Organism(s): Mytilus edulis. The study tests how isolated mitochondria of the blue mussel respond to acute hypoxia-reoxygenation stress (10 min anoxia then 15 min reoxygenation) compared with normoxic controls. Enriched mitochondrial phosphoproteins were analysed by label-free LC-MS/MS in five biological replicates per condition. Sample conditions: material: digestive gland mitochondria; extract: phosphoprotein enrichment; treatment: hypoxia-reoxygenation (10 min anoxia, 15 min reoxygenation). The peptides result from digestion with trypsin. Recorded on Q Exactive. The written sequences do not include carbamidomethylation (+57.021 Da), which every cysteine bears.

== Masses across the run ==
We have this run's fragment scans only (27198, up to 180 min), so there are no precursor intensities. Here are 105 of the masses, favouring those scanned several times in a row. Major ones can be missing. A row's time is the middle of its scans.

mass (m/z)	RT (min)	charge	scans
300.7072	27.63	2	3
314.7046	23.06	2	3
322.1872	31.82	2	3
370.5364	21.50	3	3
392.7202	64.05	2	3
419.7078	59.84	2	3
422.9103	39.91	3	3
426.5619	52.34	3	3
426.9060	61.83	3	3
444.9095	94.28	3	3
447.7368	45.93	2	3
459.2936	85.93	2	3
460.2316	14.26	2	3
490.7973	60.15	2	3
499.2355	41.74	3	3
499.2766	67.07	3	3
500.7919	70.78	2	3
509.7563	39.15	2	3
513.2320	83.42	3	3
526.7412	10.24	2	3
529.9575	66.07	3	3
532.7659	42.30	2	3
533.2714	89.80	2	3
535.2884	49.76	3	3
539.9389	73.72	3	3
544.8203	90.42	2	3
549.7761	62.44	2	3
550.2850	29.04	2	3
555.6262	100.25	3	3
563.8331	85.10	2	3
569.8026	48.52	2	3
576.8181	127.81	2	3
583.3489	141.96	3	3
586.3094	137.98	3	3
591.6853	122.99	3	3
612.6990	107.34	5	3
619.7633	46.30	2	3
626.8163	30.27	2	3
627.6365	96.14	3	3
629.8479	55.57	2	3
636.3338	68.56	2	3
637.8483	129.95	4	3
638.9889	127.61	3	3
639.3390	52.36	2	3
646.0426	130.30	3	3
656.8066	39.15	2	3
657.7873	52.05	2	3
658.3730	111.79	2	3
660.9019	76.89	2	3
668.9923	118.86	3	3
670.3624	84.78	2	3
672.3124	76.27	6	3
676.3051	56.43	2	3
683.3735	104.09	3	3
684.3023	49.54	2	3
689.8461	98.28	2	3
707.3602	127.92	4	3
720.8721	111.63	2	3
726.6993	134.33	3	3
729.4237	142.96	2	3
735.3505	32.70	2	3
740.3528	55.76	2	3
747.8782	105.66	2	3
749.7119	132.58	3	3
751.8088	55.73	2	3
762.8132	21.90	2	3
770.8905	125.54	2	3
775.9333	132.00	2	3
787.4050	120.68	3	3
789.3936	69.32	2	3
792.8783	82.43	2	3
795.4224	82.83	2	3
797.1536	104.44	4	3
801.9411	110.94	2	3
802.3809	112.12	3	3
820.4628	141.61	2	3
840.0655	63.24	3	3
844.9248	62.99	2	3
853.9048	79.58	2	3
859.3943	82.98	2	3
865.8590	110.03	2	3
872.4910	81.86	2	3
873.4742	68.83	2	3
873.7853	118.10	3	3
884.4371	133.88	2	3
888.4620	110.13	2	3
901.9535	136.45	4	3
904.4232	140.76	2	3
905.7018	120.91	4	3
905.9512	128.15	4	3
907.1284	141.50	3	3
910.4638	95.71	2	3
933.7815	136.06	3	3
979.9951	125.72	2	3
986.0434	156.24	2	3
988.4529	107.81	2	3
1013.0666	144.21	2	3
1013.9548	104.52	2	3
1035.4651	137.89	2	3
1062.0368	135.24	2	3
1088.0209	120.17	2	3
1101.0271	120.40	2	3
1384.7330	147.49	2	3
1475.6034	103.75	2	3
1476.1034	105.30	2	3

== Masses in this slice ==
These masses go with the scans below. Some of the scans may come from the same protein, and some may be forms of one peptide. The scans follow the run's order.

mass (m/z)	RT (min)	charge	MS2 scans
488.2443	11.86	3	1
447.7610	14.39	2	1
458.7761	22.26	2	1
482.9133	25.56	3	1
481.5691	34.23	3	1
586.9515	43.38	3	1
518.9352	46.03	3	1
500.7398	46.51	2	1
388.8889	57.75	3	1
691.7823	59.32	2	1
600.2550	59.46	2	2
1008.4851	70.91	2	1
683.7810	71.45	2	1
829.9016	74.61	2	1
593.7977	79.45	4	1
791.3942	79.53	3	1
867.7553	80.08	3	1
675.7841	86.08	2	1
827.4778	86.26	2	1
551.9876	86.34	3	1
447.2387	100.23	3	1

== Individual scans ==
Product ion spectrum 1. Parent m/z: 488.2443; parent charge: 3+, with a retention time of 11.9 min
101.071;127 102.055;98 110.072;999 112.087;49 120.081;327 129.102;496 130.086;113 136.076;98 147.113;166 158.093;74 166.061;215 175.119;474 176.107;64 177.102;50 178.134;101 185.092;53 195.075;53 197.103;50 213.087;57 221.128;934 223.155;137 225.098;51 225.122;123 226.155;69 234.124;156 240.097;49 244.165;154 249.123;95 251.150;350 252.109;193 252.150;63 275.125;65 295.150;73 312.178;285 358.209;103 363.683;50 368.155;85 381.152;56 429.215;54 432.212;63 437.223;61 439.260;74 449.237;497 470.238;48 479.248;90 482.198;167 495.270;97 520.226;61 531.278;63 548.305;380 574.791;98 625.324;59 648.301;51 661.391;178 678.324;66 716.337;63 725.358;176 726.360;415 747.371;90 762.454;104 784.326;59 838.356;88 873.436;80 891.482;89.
Annotation:
175.119  y1
312.178  y2
449.237  y3
225.122  y3^2+
548.305  y4
661.391  y5
891.482  y7
251.150  b2
158.093  y1-17
295.150  y2-17
432.212  y3-17
531.278  y4-17
784.326  b7-18
223.155  a2
102.055  Imm-E
110.072  Imm-H
112.087  Imm-R-17
Proposed peptides:
1) LHSSM[+15.9949]ETLVHHR (99%)

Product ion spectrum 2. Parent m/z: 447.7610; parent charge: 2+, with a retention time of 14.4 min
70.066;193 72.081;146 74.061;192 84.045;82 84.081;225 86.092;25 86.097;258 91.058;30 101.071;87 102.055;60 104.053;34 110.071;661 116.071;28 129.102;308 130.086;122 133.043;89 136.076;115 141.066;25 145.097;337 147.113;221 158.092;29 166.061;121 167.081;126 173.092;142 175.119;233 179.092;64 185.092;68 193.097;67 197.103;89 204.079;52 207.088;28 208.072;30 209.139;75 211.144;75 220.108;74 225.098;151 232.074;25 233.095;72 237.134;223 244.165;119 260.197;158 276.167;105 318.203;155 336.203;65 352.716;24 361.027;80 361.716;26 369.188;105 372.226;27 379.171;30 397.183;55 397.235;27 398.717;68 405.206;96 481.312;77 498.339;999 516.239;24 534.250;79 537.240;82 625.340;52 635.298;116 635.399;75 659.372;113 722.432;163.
Annotation:
175.119  y1
498.339  y4
635.399  y5
318.203  y5^2+
722.432  y6
361.716  y6^2+
397.235  y7^2+
173.092  b2
397.183  b4
158.092  y1-17
481.312  y4-17
352.716  y6-18^2+
379.171  b4-18
74.061  a1
145.097  a2
369.188  a4
197.103  int(SH-28)
207.088  int(SH-18)
211.144  int(PL)
225.098  int(SH)
70.066  Imm-P
86.097  Imm-L/I
110.071  Imm-H
Proposed peptides:
1) TASHPLLR (99%)

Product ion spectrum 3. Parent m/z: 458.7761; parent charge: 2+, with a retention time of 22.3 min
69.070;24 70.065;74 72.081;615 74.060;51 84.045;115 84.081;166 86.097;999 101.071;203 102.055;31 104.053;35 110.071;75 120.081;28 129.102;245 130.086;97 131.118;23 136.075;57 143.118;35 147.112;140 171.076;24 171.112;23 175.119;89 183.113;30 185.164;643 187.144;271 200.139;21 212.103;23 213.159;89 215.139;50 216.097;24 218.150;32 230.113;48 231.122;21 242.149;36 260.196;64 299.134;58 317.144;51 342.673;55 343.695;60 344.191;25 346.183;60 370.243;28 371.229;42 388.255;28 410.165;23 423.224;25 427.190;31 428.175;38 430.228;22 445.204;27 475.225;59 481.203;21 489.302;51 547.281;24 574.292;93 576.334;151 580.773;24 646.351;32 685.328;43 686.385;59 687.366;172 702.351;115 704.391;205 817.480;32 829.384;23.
Annotation:
147.112  y1
260.196  y2
388.255  y3
489.302  y4
576.334  y5
704.391  y6
817.480  y7
213.159  b2
129.102  y1-18
130.086  y1-17
370.243  y3-18
371.229  y3-17
686.385  y6-18
687.366  y6-17
343.695  y6-18^2+
185.164  a2
212.103  int(TQ-18)
216.097  int(QS)
230.113  int(TQ)
242.149  int(IQ)
299.134  int(QST-18)
317.144  int(QST)
430.228  int(IQST)
445.204  int(QSTQ)
72.081  Imm-V
74.060  Imm-T
84.045  Imm-Q-17
84.081  Imm-K-17
86.097  Imm-L/I
101.071  Imm-Q
Proposed peptides:
1) VIQSTQLK (99%)

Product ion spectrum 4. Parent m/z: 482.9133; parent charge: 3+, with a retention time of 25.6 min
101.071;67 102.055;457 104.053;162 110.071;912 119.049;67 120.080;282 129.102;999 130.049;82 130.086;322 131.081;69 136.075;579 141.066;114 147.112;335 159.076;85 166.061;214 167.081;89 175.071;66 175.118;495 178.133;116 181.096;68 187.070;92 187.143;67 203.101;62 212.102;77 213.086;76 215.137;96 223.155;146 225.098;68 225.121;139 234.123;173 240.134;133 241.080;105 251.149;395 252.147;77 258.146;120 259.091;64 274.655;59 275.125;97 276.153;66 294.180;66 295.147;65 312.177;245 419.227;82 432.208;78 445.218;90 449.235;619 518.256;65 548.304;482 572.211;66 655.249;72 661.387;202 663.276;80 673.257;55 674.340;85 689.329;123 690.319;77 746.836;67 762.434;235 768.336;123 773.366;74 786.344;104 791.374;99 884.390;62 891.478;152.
Relative to scan 1, the neutral mass is about 15.99 Da lighter. Shared peaks include scan 1's b2, y1, y2, y3, y3^2+, y4, y5 and y7.
Annotation:
175.118  y1
312.177  y2
449.235  y3
225.121  y3^2+
548.304  y4
274.655  y4^2+
661.387  y5
762.434  y6
891.478  y7
445.218  y11^3+
251.149  b2
786.344  b7
295.147  y2-17
432.208  y3-17
768.336  b7-18
223.155  a2
175.071  int(SS)
187.143  int(TL-28)
215.137  int(TL)
225.098  int(HS)
275.125  int(HH)
102.055  Imm-E
104.053  Imm-M
110.071  Imm-H
Proposed peptides:
1) LHSSMETLVHHR (99%)

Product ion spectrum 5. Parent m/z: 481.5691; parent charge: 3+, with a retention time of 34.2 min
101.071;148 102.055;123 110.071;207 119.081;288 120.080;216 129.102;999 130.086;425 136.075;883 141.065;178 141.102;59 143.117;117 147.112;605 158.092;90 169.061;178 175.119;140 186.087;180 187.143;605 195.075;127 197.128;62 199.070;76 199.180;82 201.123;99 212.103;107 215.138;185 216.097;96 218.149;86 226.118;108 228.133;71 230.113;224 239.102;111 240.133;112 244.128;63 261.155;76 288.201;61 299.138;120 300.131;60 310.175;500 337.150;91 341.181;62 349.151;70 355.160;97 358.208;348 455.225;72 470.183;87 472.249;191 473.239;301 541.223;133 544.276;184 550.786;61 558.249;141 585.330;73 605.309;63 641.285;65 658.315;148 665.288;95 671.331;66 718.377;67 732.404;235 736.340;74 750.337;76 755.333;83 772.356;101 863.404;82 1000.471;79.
Annotation:
147.112  y1
310.175  y2
473.239  y3
544.276  y4
658.315  y5
772.356  y6
1000.471  y8
186.087  b2
558.249  b5
671.331  b6
129.102  y1-18
130.086  y1-17
455.225  y3-18
641.285  y5-17
755.333  y6-17
169.061  b2-17
541.223  b5-17
158.092  a2
300.131  int(NNA)
349.151  int(NAY)
102.055  Imm-E
136.075  Imm-Y
Proposed peptides:
1) ANEKDINNAYYK (99%)

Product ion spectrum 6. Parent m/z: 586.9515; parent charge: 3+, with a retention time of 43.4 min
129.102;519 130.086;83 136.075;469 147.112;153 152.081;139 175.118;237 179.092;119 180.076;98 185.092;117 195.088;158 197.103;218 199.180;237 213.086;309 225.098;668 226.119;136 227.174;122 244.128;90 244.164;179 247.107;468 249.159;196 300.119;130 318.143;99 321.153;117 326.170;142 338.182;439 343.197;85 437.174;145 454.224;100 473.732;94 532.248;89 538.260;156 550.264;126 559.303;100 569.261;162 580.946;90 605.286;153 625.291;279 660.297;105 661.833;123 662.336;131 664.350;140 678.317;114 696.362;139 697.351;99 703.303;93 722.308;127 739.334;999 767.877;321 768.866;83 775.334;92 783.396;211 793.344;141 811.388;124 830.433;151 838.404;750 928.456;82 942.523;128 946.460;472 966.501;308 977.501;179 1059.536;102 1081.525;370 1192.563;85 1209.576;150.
Annotation:
175.118  y1
338.182  y2
538.260  y4
625.291  y5
739.334  y6
838.404  y7
966.501  y8
1081.525  y9
1209.576  y10
605.286  y10^2+
661.833  y11^2+
767.877  y13^2+
811.388  y14^2+
225.098  b2
437.174  b4
550.264  b5
678.317  b6
793.344  b7
321.153  y2-17
722.308  y6-17
1192.563  y10-17
532.248  b5-18
660.297  b6-18
775.334  b7-18
197.103  a2
580.946  prec-18^3+
185.092  int(SP)
213.086  int(PD)
244.128  int(DK)
300.119  int(SPD)
326.170  int(PDL)
343.197  int(DKV)
697.351  int(PDLQDK)
136.075  Imm-Y
662.336  y11^2+ iso1
Proposed peptides:
1) HSPDLQDKVNSAEYR (99%)

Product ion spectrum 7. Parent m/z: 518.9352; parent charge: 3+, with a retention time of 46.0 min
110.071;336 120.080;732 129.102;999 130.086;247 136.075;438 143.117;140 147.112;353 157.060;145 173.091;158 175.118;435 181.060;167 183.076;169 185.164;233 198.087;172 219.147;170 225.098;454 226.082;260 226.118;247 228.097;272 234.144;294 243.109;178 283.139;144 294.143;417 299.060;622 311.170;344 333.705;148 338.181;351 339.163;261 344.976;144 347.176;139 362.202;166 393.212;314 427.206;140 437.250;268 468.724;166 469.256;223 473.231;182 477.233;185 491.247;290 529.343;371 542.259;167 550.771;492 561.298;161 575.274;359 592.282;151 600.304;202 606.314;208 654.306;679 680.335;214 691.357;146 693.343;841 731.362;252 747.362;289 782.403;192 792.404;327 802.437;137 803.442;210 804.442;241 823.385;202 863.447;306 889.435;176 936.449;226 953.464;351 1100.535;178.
Annotation:
147.112  y1
234.144  y2
362.202  y3
491.247  y4
654.306  y5
782.403  y6
953.464  y8
477.233  y8^2+
1100.535  y9
550.771  y9^2+
600.304  y10^2+
243.109  b2
129.102  y1-18
130.086  y1-17
173.091  y3-17^2+
473.231  y4-18
468.724  y8-17^2+
542.259  y9-17^2+
225.098  b2-18
226.082  b2-17
338.181  b3-18
339.163  b3-17
437.250  b4-18
120.080  Imm-F
136.075  Imm-Y
Proposed peptides:
1) QNIVFGNKYEQSK (99%)

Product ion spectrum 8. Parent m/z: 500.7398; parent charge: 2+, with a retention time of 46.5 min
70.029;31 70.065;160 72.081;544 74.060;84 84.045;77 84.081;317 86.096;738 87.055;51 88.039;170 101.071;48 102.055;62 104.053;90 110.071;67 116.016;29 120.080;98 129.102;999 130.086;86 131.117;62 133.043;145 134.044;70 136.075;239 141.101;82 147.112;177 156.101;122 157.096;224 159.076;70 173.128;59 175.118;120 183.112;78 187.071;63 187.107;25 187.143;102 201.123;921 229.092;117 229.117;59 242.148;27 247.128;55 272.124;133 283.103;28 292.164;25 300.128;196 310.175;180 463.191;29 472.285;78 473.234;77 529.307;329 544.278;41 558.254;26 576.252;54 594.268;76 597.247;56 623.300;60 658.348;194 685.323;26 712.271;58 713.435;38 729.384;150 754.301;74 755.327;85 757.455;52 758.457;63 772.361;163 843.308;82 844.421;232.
Against scan 5, the neutral mass is about 442.22 Da lighter. Recurring here: scan 5's y1, y2, y3, y4 and y6. Shifted by that mass: scan 5's b6 to 229.117 (b2 here).
Annotation:
147.112  y1
310.175  y2
473.234  y3
544.278  y4
772.361  y6
229.117  b2
129.102  y1-18
130.086  y1-17
292.164  y2-18
755.327  y6-17
88.039  a1
201.123  a2
300.128  int(NNA)
463.191  int(NNAY)
84.081  Imm-K-17
86.096  Imm-L/I
87.055  Imm-N
136.075  Imm-Y
Proposed peptides:
1) DINNAYYK (99%)

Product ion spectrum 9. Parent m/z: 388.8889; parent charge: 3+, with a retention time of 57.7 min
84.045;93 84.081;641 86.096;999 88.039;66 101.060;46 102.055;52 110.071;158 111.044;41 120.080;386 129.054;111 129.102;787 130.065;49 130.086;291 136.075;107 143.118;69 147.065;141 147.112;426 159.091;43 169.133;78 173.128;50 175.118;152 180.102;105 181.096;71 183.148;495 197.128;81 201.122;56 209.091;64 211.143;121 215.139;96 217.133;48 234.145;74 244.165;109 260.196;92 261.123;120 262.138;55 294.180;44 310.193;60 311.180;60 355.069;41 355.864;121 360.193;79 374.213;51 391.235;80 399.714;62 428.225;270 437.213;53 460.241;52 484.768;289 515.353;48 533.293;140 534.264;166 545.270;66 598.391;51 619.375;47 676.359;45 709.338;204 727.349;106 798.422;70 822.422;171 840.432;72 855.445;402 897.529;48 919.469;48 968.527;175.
Annotation:
147.112  y1
262.138  y2
545.270  y4
798.422  y6
399.714  y6^2+
855.445  y7
428.225  y7^2+
968.527  y8
484.768  y8^2+
533.293  y9^2+
355.864  y9^3+
197.128  b2
129.102  y1-18
130.086  y1-17
169.133  a2
311.180  int(GPR)
84.081  Imm-K-17
86.096  Imm-L/I
88.039  Imm-D
159.091  Imm-W
Proposed peptides:
1) VPLGPRPWDK (99%)

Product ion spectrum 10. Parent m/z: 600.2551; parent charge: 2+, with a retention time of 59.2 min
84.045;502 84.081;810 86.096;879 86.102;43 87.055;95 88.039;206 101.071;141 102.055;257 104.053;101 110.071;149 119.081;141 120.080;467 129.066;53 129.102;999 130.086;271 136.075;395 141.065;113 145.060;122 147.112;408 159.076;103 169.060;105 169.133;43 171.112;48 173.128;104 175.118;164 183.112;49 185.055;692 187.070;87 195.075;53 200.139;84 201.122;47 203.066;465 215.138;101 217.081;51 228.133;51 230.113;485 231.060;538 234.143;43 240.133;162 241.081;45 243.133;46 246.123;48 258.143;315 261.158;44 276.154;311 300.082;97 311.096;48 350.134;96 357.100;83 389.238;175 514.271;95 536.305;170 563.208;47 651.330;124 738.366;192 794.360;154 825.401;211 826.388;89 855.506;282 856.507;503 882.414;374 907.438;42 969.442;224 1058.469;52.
Annotation:
147.112  y1
276.154  y2
389.238  y3
536.305  y4
651.330  y5
738.366  y6
825.401  y7
882.414  y8
969.442  y9
231.060  b2
129.102  y1-18
130.086  y1-17
258.143  y2-18
300.082  b3-18
357.100  b4-18
88.039  a1
203.066  a2
145.060  int(SG)
215.138  int(IE-28)
243.133  int(IE)
261.158  int(FI)
350.134  int(SDF)
84.045  Imm-E-18
84.081  Imm-K-17
86.096  Imm-L/I
102.055  Imm-E
120.080  Imm-F
Proposed peptides:
1) DDSGSSDFIEK (99%)

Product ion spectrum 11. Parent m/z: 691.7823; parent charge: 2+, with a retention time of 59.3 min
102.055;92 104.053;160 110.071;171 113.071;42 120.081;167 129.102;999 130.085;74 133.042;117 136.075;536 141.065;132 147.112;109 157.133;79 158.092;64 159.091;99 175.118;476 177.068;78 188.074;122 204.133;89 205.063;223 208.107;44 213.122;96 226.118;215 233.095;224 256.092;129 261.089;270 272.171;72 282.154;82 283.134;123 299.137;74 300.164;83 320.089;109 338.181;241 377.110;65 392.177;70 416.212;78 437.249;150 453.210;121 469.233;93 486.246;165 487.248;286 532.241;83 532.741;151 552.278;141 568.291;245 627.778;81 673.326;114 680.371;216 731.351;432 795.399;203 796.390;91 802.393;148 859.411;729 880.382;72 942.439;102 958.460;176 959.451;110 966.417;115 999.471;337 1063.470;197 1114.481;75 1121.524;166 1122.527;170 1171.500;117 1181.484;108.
Annotation:
175.118  y1
338.181  y2
437.249  y3
568.291  y4
731.351  y5
802.393  y6
859.411  y7
1063.470  y9
532.241  y9^2+
205.063  b2
320.089  b3
377.110  b4
158.092  y1-17
999.471  y9-64
141.065  b2-64
256.092  b3-64
177.068  a2
104.053  Imm-M
136.075  Imm-Y
Proposed peptides:
1) M[+15.9949]GDGM[+15.9949]GAYMVYR (99%)

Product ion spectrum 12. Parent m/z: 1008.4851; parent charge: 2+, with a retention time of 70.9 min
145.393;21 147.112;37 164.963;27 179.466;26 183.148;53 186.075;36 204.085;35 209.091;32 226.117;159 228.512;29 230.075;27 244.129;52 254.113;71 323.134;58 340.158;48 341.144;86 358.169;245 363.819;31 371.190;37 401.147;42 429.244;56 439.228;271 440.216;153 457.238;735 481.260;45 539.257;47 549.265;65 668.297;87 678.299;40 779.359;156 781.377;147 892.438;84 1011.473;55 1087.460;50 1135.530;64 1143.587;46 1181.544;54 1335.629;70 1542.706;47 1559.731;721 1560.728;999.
Annotation:
147.112  y1
549.265  y4
678.299  y5
779.359  y6
892.438  y7
1135.530  y9
1559.731  y13
230.075  b2
358.169  b3
457.238  b4
1542.706  y13-17
340.158  b3-18
341.144  b3-17
439.228  b4-18
440.216  b4-17
429.244  a4
226.117  int(PQ)
244.129  int(DK)
539.257  int(PQAQN)
668.297  int(PQAQNE)
1560.728  y13 iso1
Proposed peptides:
1) NDKVPQAQNEITEWSEK (99%)

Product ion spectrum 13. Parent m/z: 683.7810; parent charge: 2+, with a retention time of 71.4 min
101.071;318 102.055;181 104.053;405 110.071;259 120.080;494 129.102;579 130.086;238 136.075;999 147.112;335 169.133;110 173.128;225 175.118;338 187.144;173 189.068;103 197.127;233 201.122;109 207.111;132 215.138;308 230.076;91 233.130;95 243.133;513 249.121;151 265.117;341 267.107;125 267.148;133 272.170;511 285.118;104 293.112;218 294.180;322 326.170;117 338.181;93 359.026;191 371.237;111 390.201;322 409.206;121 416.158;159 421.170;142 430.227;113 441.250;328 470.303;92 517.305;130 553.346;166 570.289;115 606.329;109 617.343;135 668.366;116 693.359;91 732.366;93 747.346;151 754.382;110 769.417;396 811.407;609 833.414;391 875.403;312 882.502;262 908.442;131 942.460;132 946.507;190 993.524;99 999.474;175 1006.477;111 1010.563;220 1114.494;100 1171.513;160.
Annotation:
175.118  y1
338.181  y2
747.346  y5
875.403  y7
189.068  b2
754.382  y6-64
811.407  y7-64
1114.494  y10-64
1171.513  y11-64
104.053  Imm-M
136.075  Imm-Y
Proposed peptides:
1) MGDGMGAYM[+15.9949]VYR (90%)

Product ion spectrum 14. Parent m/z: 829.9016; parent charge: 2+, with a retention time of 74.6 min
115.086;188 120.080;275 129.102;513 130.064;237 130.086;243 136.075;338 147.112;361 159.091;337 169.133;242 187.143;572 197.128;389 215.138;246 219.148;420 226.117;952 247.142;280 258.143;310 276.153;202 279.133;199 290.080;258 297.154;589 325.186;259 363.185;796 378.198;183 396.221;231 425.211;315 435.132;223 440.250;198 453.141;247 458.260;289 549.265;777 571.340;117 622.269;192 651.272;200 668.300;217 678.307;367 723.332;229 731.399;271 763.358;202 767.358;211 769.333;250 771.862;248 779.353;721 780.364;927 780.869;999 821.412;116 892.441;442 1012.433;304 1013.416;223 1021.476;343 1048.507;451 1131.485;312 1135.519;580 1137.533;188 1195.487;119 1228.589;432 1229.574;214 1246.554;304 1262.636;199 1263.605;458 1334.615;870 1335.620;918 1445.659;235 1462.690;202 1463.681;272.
Against scan 12, this peptide measures about 357.17 Da lighter. The peaks in common include that scan's y1, y4, y5, y6, y7 and y9.
Annotation:
147.112  y1
276.153  y2
363.185  y3
549.265  y4
678.307  y5
779.353  y6
892.441  y7
1021.476  y8
1135.519  y9
1334.615  y11
1462.690  y12
780.364  y13^2+
197.128  b2
325.186  b3
396.221  b4
767.358  b7
129.102  y1-18
130.086  y1-17
258.143  y2-18
1246.554  y10-17
1445.659  y12-17
723.332  y12-17^2+
771.862  y13-17^2+
169.133  a2
187.143  int(IT-28)
215.138  int(IT)
226.117  int(PQ)
297.154  int(PQA)
425.211  int(PQAQ)
668.300  int(PQAQNE)
159.091  Imm-W
780.869  y13^2+ iso1
1335.620  y11 iso1
1463.681  y12 iso1
Proposed peptides:
1) VPQAQNEITEWSEK (99%)

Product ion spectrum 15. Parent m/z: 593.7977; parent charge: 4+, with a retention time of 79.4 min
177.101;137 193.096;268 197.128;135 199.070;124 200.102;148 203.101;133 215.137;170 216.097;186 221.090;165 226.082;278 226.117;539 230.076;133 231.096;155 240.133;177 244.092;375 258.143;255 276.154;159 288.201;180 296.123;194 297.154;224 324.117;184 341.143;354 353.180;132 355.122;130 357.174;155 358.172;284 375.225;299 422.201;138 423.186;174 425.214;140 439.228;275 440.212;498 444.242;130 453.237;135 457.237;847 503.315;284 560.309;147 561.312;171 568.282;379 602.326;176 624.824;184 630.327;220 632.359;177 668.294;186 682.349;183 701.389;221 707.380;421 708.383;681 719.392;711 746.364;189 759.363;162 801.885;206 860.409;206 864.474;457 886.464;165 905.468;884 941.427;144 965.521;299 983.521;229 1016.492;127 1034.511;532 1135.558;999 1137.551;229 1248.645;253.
Against scan 12, this peptide measures about 356.21 Da heavier. Recurring here: scan 12's b2, b3 and b4. Moved by the same mass: scan 12's y1 to 503.315 (y4 here), y4 to 905.468 (y7 here), y5 to 1034.511 (y8 here), y6 to 1135.558 (y9 here), y7 to 1248.645 (y10 here).
Annotation:
276.154  y2
375.225  y3
503.315  y4
632.359  y5
719.392  y6
905.468  y7
453.237  y7^2+
1034.511  y8
1135.558  y9
568.282  y9^2+
1248.645  y10
624.824  y10^2+
746.364  y12^2+
230.076  b2
358.172  b3
457.237  b4
682.349  b6
258.143  y2-18
1016.492  y8-18
801.885  y13-17^2+
341.143  b3-17
439.228  b4-18
440.212  b4-17
197.128  int(VP)
200.102  int(QA)
203.101  int(TE-28)
215.137  int(IT)
216.097  int(NE-28)
226.082  int(NE-18)
226.117  int(PQ)
231.096  int(TE)
244.092  int(NE)
297.154  int(PQA)
357.174  int(NEI)
425.214  int(PQAQ)
444.242  int(SEKV)
668.294  int(PQAQNE)
Proposed peptides:
1) NDKVPQAQNEITEWSEKVEK (99%)

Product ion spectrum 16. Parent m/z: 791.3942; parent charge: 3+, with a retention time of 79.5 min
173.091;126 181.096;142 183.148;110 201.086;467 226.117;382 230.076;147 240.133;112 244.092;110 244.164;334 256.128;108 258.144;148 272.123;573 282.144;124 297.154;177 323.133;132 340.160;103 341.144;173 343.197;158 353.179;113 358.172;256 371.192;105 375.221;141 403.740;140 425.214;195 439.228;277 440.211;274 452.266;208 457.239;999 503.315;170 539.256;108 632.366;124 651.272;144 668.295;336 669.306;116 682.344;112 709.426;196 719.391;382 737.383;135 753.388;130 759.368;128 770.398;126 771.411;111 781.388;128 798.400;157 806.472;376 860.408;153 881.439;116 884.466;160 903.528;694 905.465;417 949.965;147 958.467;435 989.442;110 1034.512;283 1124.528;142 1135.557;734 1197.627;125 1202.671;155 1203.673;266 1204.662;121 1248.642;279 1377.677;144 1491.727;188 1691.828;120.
Same neutral mass as scan 15, at another charge and at about the same time. Shared peaks include scan 15's y3, y4, y5, y6, y7, y8, y9 and y10.
Annotation:
375.221  y3
503.315  y4
632.366  y5
719.391  y6
905.465  y7
1034.512  y8
1135.557  y9
1248.642  y10
1377.677  y11
1491.727  y12
958.467  y16^2+
230.076  b2
358.172  b3
457.239  b4
682.344  b6
753.388  b7
881.439  b8
1124.528  b10
258.144  y2-18
949.965  y16-17^2+
340.160  b3-18
341.144  b3-17
439.228  b4-18
440.211  b4-17
226.117  int(PQ)
244.092  int(NE)
297.154  int(PQA)
343.197  int(DKV)
425.214  int(PQAQ)
539.256  int(PQAQN)
668.295  int(PQAQNE)
Proposed peptides:
1) NDKVPQAQNEITEWSEKVEK (99%)

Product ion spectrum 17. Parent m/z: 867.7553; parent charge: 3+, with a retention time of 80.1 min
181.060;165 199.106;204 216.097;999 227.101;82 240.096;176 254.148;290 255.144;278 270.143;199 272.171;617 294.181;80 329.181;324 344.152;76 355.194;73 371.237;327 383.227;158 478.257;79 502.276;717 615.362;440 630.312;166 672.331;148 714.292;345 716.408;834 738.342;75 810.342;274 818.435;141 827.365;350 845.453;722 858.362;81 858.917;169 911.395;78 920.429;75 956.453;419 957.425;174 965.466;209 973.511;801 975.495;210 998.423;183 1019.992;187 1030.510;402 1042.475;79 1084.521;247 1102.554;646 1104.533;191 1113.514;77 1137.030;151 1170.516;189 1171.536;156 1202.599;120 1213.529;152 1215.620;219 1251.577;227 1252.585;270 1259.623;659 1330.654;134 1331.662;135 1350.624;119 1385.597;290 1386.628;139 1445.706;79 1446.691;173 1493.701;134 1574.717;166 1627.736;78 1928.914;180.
Annotation:
272.171  y2
371.237  y3
502.276  y4
615.362  y5
716.408  y6
845.453  y7
973.511  y8
1102.554  y9
1215.620  y10
1330.654  y11
1445.706  y12
1574.717  y13
1928.914  y16
216.097  b2
329.181  b3
672.331  b6
1385.597  b12
1627.736  b14
255.144  y2-17
478.257  y8-18^2+
956.453  y16-17^2+
1019.992  y17-18^2+
1084.521  y18-17^2+
1252.585  b11-18
199.106  int(PE-28)
227.101  int(PE)
344.152  int(SQQ)
355.194  int(PEK)
714.292  int(PEKEDD)
1331.662  y11 iso1
Proposed peptides:
1) SQLSQQPEKEDDIEQETIMVPR selected as M+1 (99%)

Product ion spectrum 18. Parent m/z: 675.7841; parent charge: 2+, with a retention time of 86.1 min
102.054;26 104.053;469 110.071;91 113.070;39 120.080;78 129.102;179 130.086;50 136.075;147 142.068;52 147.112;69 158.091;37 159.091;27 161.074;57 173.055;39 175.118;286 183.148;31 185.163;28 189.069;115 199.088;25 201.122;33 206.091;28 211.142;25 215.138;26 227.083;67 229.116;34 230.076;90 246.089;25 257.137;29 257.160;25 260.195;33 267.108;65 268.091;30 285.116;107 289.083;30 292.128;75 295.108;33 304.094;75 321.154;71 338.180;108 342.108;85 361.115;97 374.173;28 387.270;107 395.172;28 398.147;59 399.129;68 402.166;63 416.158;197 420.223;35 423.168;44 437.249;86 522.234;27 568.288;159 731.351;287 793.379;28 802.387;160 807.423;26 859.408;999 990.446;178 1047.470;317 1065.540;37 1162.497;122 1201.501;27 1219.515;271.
Against scan 13, the neutral mass is about 15.99 Da lighter. Shared peaks include that scan's b2, y1 and y2. Shifted by that mass: scan 13's y5 to 731.351, y7 to 859.408.
Annotation:
175.118  y1
338.180  y2
437.249  y3
568.288  y4
731.351  y5
802.387  y6
859.408  y7
990.446  y8
1047.470  y9
1162.497  y10
1219.515  y11
189.069  b2
304.094  b3
361.115  b4
158.091  y1-17
321.154  y2-17
420.223  y3-17
1201.501  y11-18
161.074  a2
173.055  int(GD)
230.076  int(GDG)
246.089  int(GMG)
292.128  int(GAY)
295.108  int(YM)
423.168  int(MGAY)
104.053  Imm-M
136.075  Imm-Y
Proposed peptides:
1) MGDGMGAYMVYR (99%)

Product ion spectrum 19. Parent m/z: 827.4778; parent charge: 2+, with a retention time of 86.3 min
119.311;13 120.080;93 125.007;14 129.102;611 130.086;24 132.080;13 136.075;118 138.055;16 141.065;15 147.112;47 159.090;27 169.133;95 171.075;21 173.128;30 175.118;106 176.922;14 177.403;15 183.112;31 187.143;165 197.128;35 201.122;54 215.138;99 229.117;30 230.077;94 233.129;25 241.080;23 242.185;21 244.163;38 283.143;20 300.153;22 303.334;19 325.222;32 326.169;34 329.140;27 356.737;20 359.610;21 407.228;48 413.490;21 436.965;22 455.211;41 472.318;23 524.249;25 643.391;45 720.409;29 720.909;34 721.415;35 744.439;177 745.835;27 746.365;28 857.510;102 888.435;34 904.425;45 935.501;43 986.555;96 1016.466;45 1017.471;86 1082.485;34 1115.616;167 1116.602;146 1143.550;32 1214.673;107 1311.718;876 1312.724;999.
Annotation:
175.118  y1
472.318  y4
643.391  y6
744.439  y7
857.510  y8
986.555  y9
1115.616  y10
1214.673  y11
1311.718  y12
720.409  y13^2+
215.138  b2
197.128  b2-18
325.222  b3-18
187.143  a2
326.169  int(PVE)
455.211  int(PVEE)
720.909  y13^2+ iso1
721.415  y13^2+ iso2
1312.724  y12 iso1
Proposed peptides:
1) TLKPVEEITGNIAIR (99%)

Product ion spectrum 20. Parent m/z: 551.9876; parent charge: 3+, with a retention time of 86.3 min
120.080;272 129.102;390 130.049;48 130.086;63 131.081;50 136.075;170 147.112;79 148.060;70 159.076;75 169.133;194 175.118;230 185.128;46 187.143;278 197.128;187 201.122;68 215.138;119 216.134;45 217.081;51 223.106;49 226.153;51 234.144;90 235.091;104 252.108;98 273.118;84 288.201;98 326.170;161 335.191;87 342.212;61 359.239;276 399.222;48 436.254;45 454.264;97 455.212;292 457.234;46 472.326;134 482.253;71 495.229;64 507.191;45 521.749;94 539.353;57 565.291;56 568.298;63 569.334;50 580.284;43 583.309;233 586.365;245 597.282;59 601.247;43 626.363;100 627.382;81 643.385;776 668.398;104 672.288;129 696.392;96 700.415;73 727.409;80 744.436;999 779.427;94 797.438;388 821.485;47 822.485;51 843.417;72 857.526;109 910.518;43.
The same neutral mass as scan 19, at another charge and at about the same time. Shared peaks include that scan's b2, y1, y4, y6 and y7.
Annotation:
175.118  y1
288.201  y2
359.239  y3
472.326  y4
586.365  y5
643.385  y6
744.436  y7
215.138  b2
539.353  b5
668.398  b6
797.438  b7
399.222  b7^2+
910.518  b8
342.212  y3-17
569.334  y5-17
626.363  y6-17
727.409  y7-17
197.128  b2-18
779.427  b7-18
583.309  b11-17^2+
187.143  a2
131.081  int(TG-28)
159.076  int(TG)
185.128  int(IA)
226.153  int(KP)
273.118  int(TGN)
326.170  int(PVE)
454.264  int(KPVE)
455.212  int(PVEE)
568.298  int(PVEEI)
Proposed peptides:
1) TLKPVEEITGNIAIR (99%)

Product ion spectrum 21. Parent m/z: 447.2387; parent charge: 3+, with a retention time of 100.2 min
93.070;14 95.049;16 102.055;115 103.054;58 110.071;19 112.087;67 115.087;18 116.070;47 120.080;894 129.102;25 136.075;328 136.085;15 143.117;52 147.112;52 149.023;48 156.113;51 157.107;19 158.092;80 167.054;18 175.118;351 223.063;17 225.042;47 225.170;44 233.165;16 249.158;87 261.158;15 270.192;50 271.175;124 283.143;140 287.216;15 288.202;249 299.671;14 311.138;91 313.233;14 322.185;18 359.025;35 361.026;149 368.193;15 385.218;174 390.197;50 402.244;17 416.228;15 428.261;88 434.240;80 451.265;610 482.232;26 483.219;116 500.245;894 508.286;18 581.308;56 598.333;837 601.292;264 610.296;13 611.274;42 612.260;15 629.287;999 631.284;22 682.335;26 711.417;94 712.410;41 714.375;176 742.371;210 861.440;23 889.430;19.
Annotation:
175.118  y1
288.202  y2
451.265  y3
598.333  y4
299.671  y4^2+
711.417  y5
270.192  b2
385.218  b3
500.245  b4
629.287  b5
742.371  b6
889.430  b7
157.107  y1-18
158.092  y1-17
271.175  y2-17
434.240  y3-17
581.308  y4-17
368.193  b3-17
482.232  b4-18
483.219  b4-17
611.274  b5-18
612.260  b5-17
601.292  a5
714.375  a6
861.440  a7
233.165  int(LF-28)
261.158  int(LF)
283.143  int(FY-28)
311.138  int(FY)
102.055  Imm-E
112.087  Imm-R-17
120.080  Imm-F
136.075  Imm-Y
Proposed peptides:
1) RLDDELFYLR (99%)

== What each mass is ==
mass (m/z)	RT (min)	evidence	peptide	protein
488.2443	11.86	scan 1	LHSSM[+15.9949]ETLVHHR	Sorting nexin-2 (A0A8S3R6G4)
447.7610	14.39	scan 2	TASHPLLR	Sorting nexin-2 (A0A8S3R6G4)
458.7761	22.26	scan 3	VIQSTQLK	Large ribosomal subunit protein mL40 (A0A8S3QUU8)
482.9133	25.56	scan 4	LHSSMETLVHHR	Sorting nexin-2 (A0A8S3R6G4)
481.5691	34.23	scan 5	ANEKDINNAYYK	J domain-containing protein (A0A8S3PPS7)
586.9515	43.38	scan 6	HSPDLQDKVNSAEYR	J domain-containing protein (A0A8S3PPS7)
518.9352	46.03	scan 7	QNIVFGNKYEQSK	ABCC4 (A0A8S3TXI7)
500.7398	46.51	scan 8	DINNAYYK	J domain-containing protein (A0A8S3PPS7)
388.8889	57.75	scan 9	VPLGPRPWDK	Large ribosomal subunit protein bL19m (A0A8S3QL13)
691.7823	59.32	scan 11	M[+15.9949]GDGM[+15.9949]GAYMVYR	Sorting nexin-2 (A0A8S3R6G4)
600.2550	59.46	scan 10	DDSGSSDFIEK	Sorting nexin-2 (A0A8S3R6G4)
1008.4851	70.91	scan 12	NDKVPQAQNEITEWSEK	Sorting nexin-2 (A0A8S3R6G4)
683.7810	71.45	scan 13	MGDGMGAYM[+15.9949]VYR	Sorting nexin-2 (A0A8S3R6G4)
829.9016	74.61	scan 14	VPQAQNEITEWSEK	Sorting nexin-2 (A0A8S3R6G4)
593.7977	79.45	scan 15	NDKVPQAQNEITEWSEKVEK	Sorting nexin-2 (A0A8S3R6G4)
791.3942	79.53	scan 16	NDKVPQAQNEITEWSEKVEK	Sorting nexin-2 (A0A8S3R6G4)
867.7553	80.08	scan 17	SQLSQQPEKEDDIEQETIMVPR selected as M+1	Large ribosomal subunit protein bL19m (A0A8S3QL13)
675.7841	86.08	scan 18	MGDGMGAYMVYR	Sorting nexin-2 (A0A8S3R6G4)
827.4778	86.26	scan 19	TLKPVEEITGNIAIR	Large ribosomal subunit protein mL40 (A0A8S3QUU8)
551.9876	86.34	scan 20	TLKPVEEITGNIAIR	Large ribosomal subunit protein mL40 (A0A8S3QUU8)
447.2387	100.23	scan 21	RLDDELFYLR	Large ribosomal subunit protein bL19m (A0A8S3QL13)

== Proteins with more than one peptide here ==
- Scans 1, 2, 4, 10, 11, 12, 13, 14, 15, 16 and 18: 7 peptides of Sorting nexin-2 (MEDL_19186, A0A8S3R6G4). These scans cover residues 124-135, 196-206, 218-225, 296-307 and 413-432 of its 492 residues.
- Scans 3, 19 and 20: 2 peptides of Large ribosomal subunit protein mL40 (MEDL_14018, A0A8S3QUU8). These scans cover residues 53-60 and 78-92 of its 198 residues.
- Scans 5, 6 and 8: 3 peptides of J domain-containing protein (MEDL_1319, A0A8S3PPS7). These scans cover residues 63-74 and 130-144 of its 200 residues.
- Scans 9, 17 and 21: 3 peptides of Large ribosomal subunit protein bL19m (MEDL_9361, A0A8S3QL13). These scans cover residues 44-65, 178-187 and 218-227 of its 299 residues.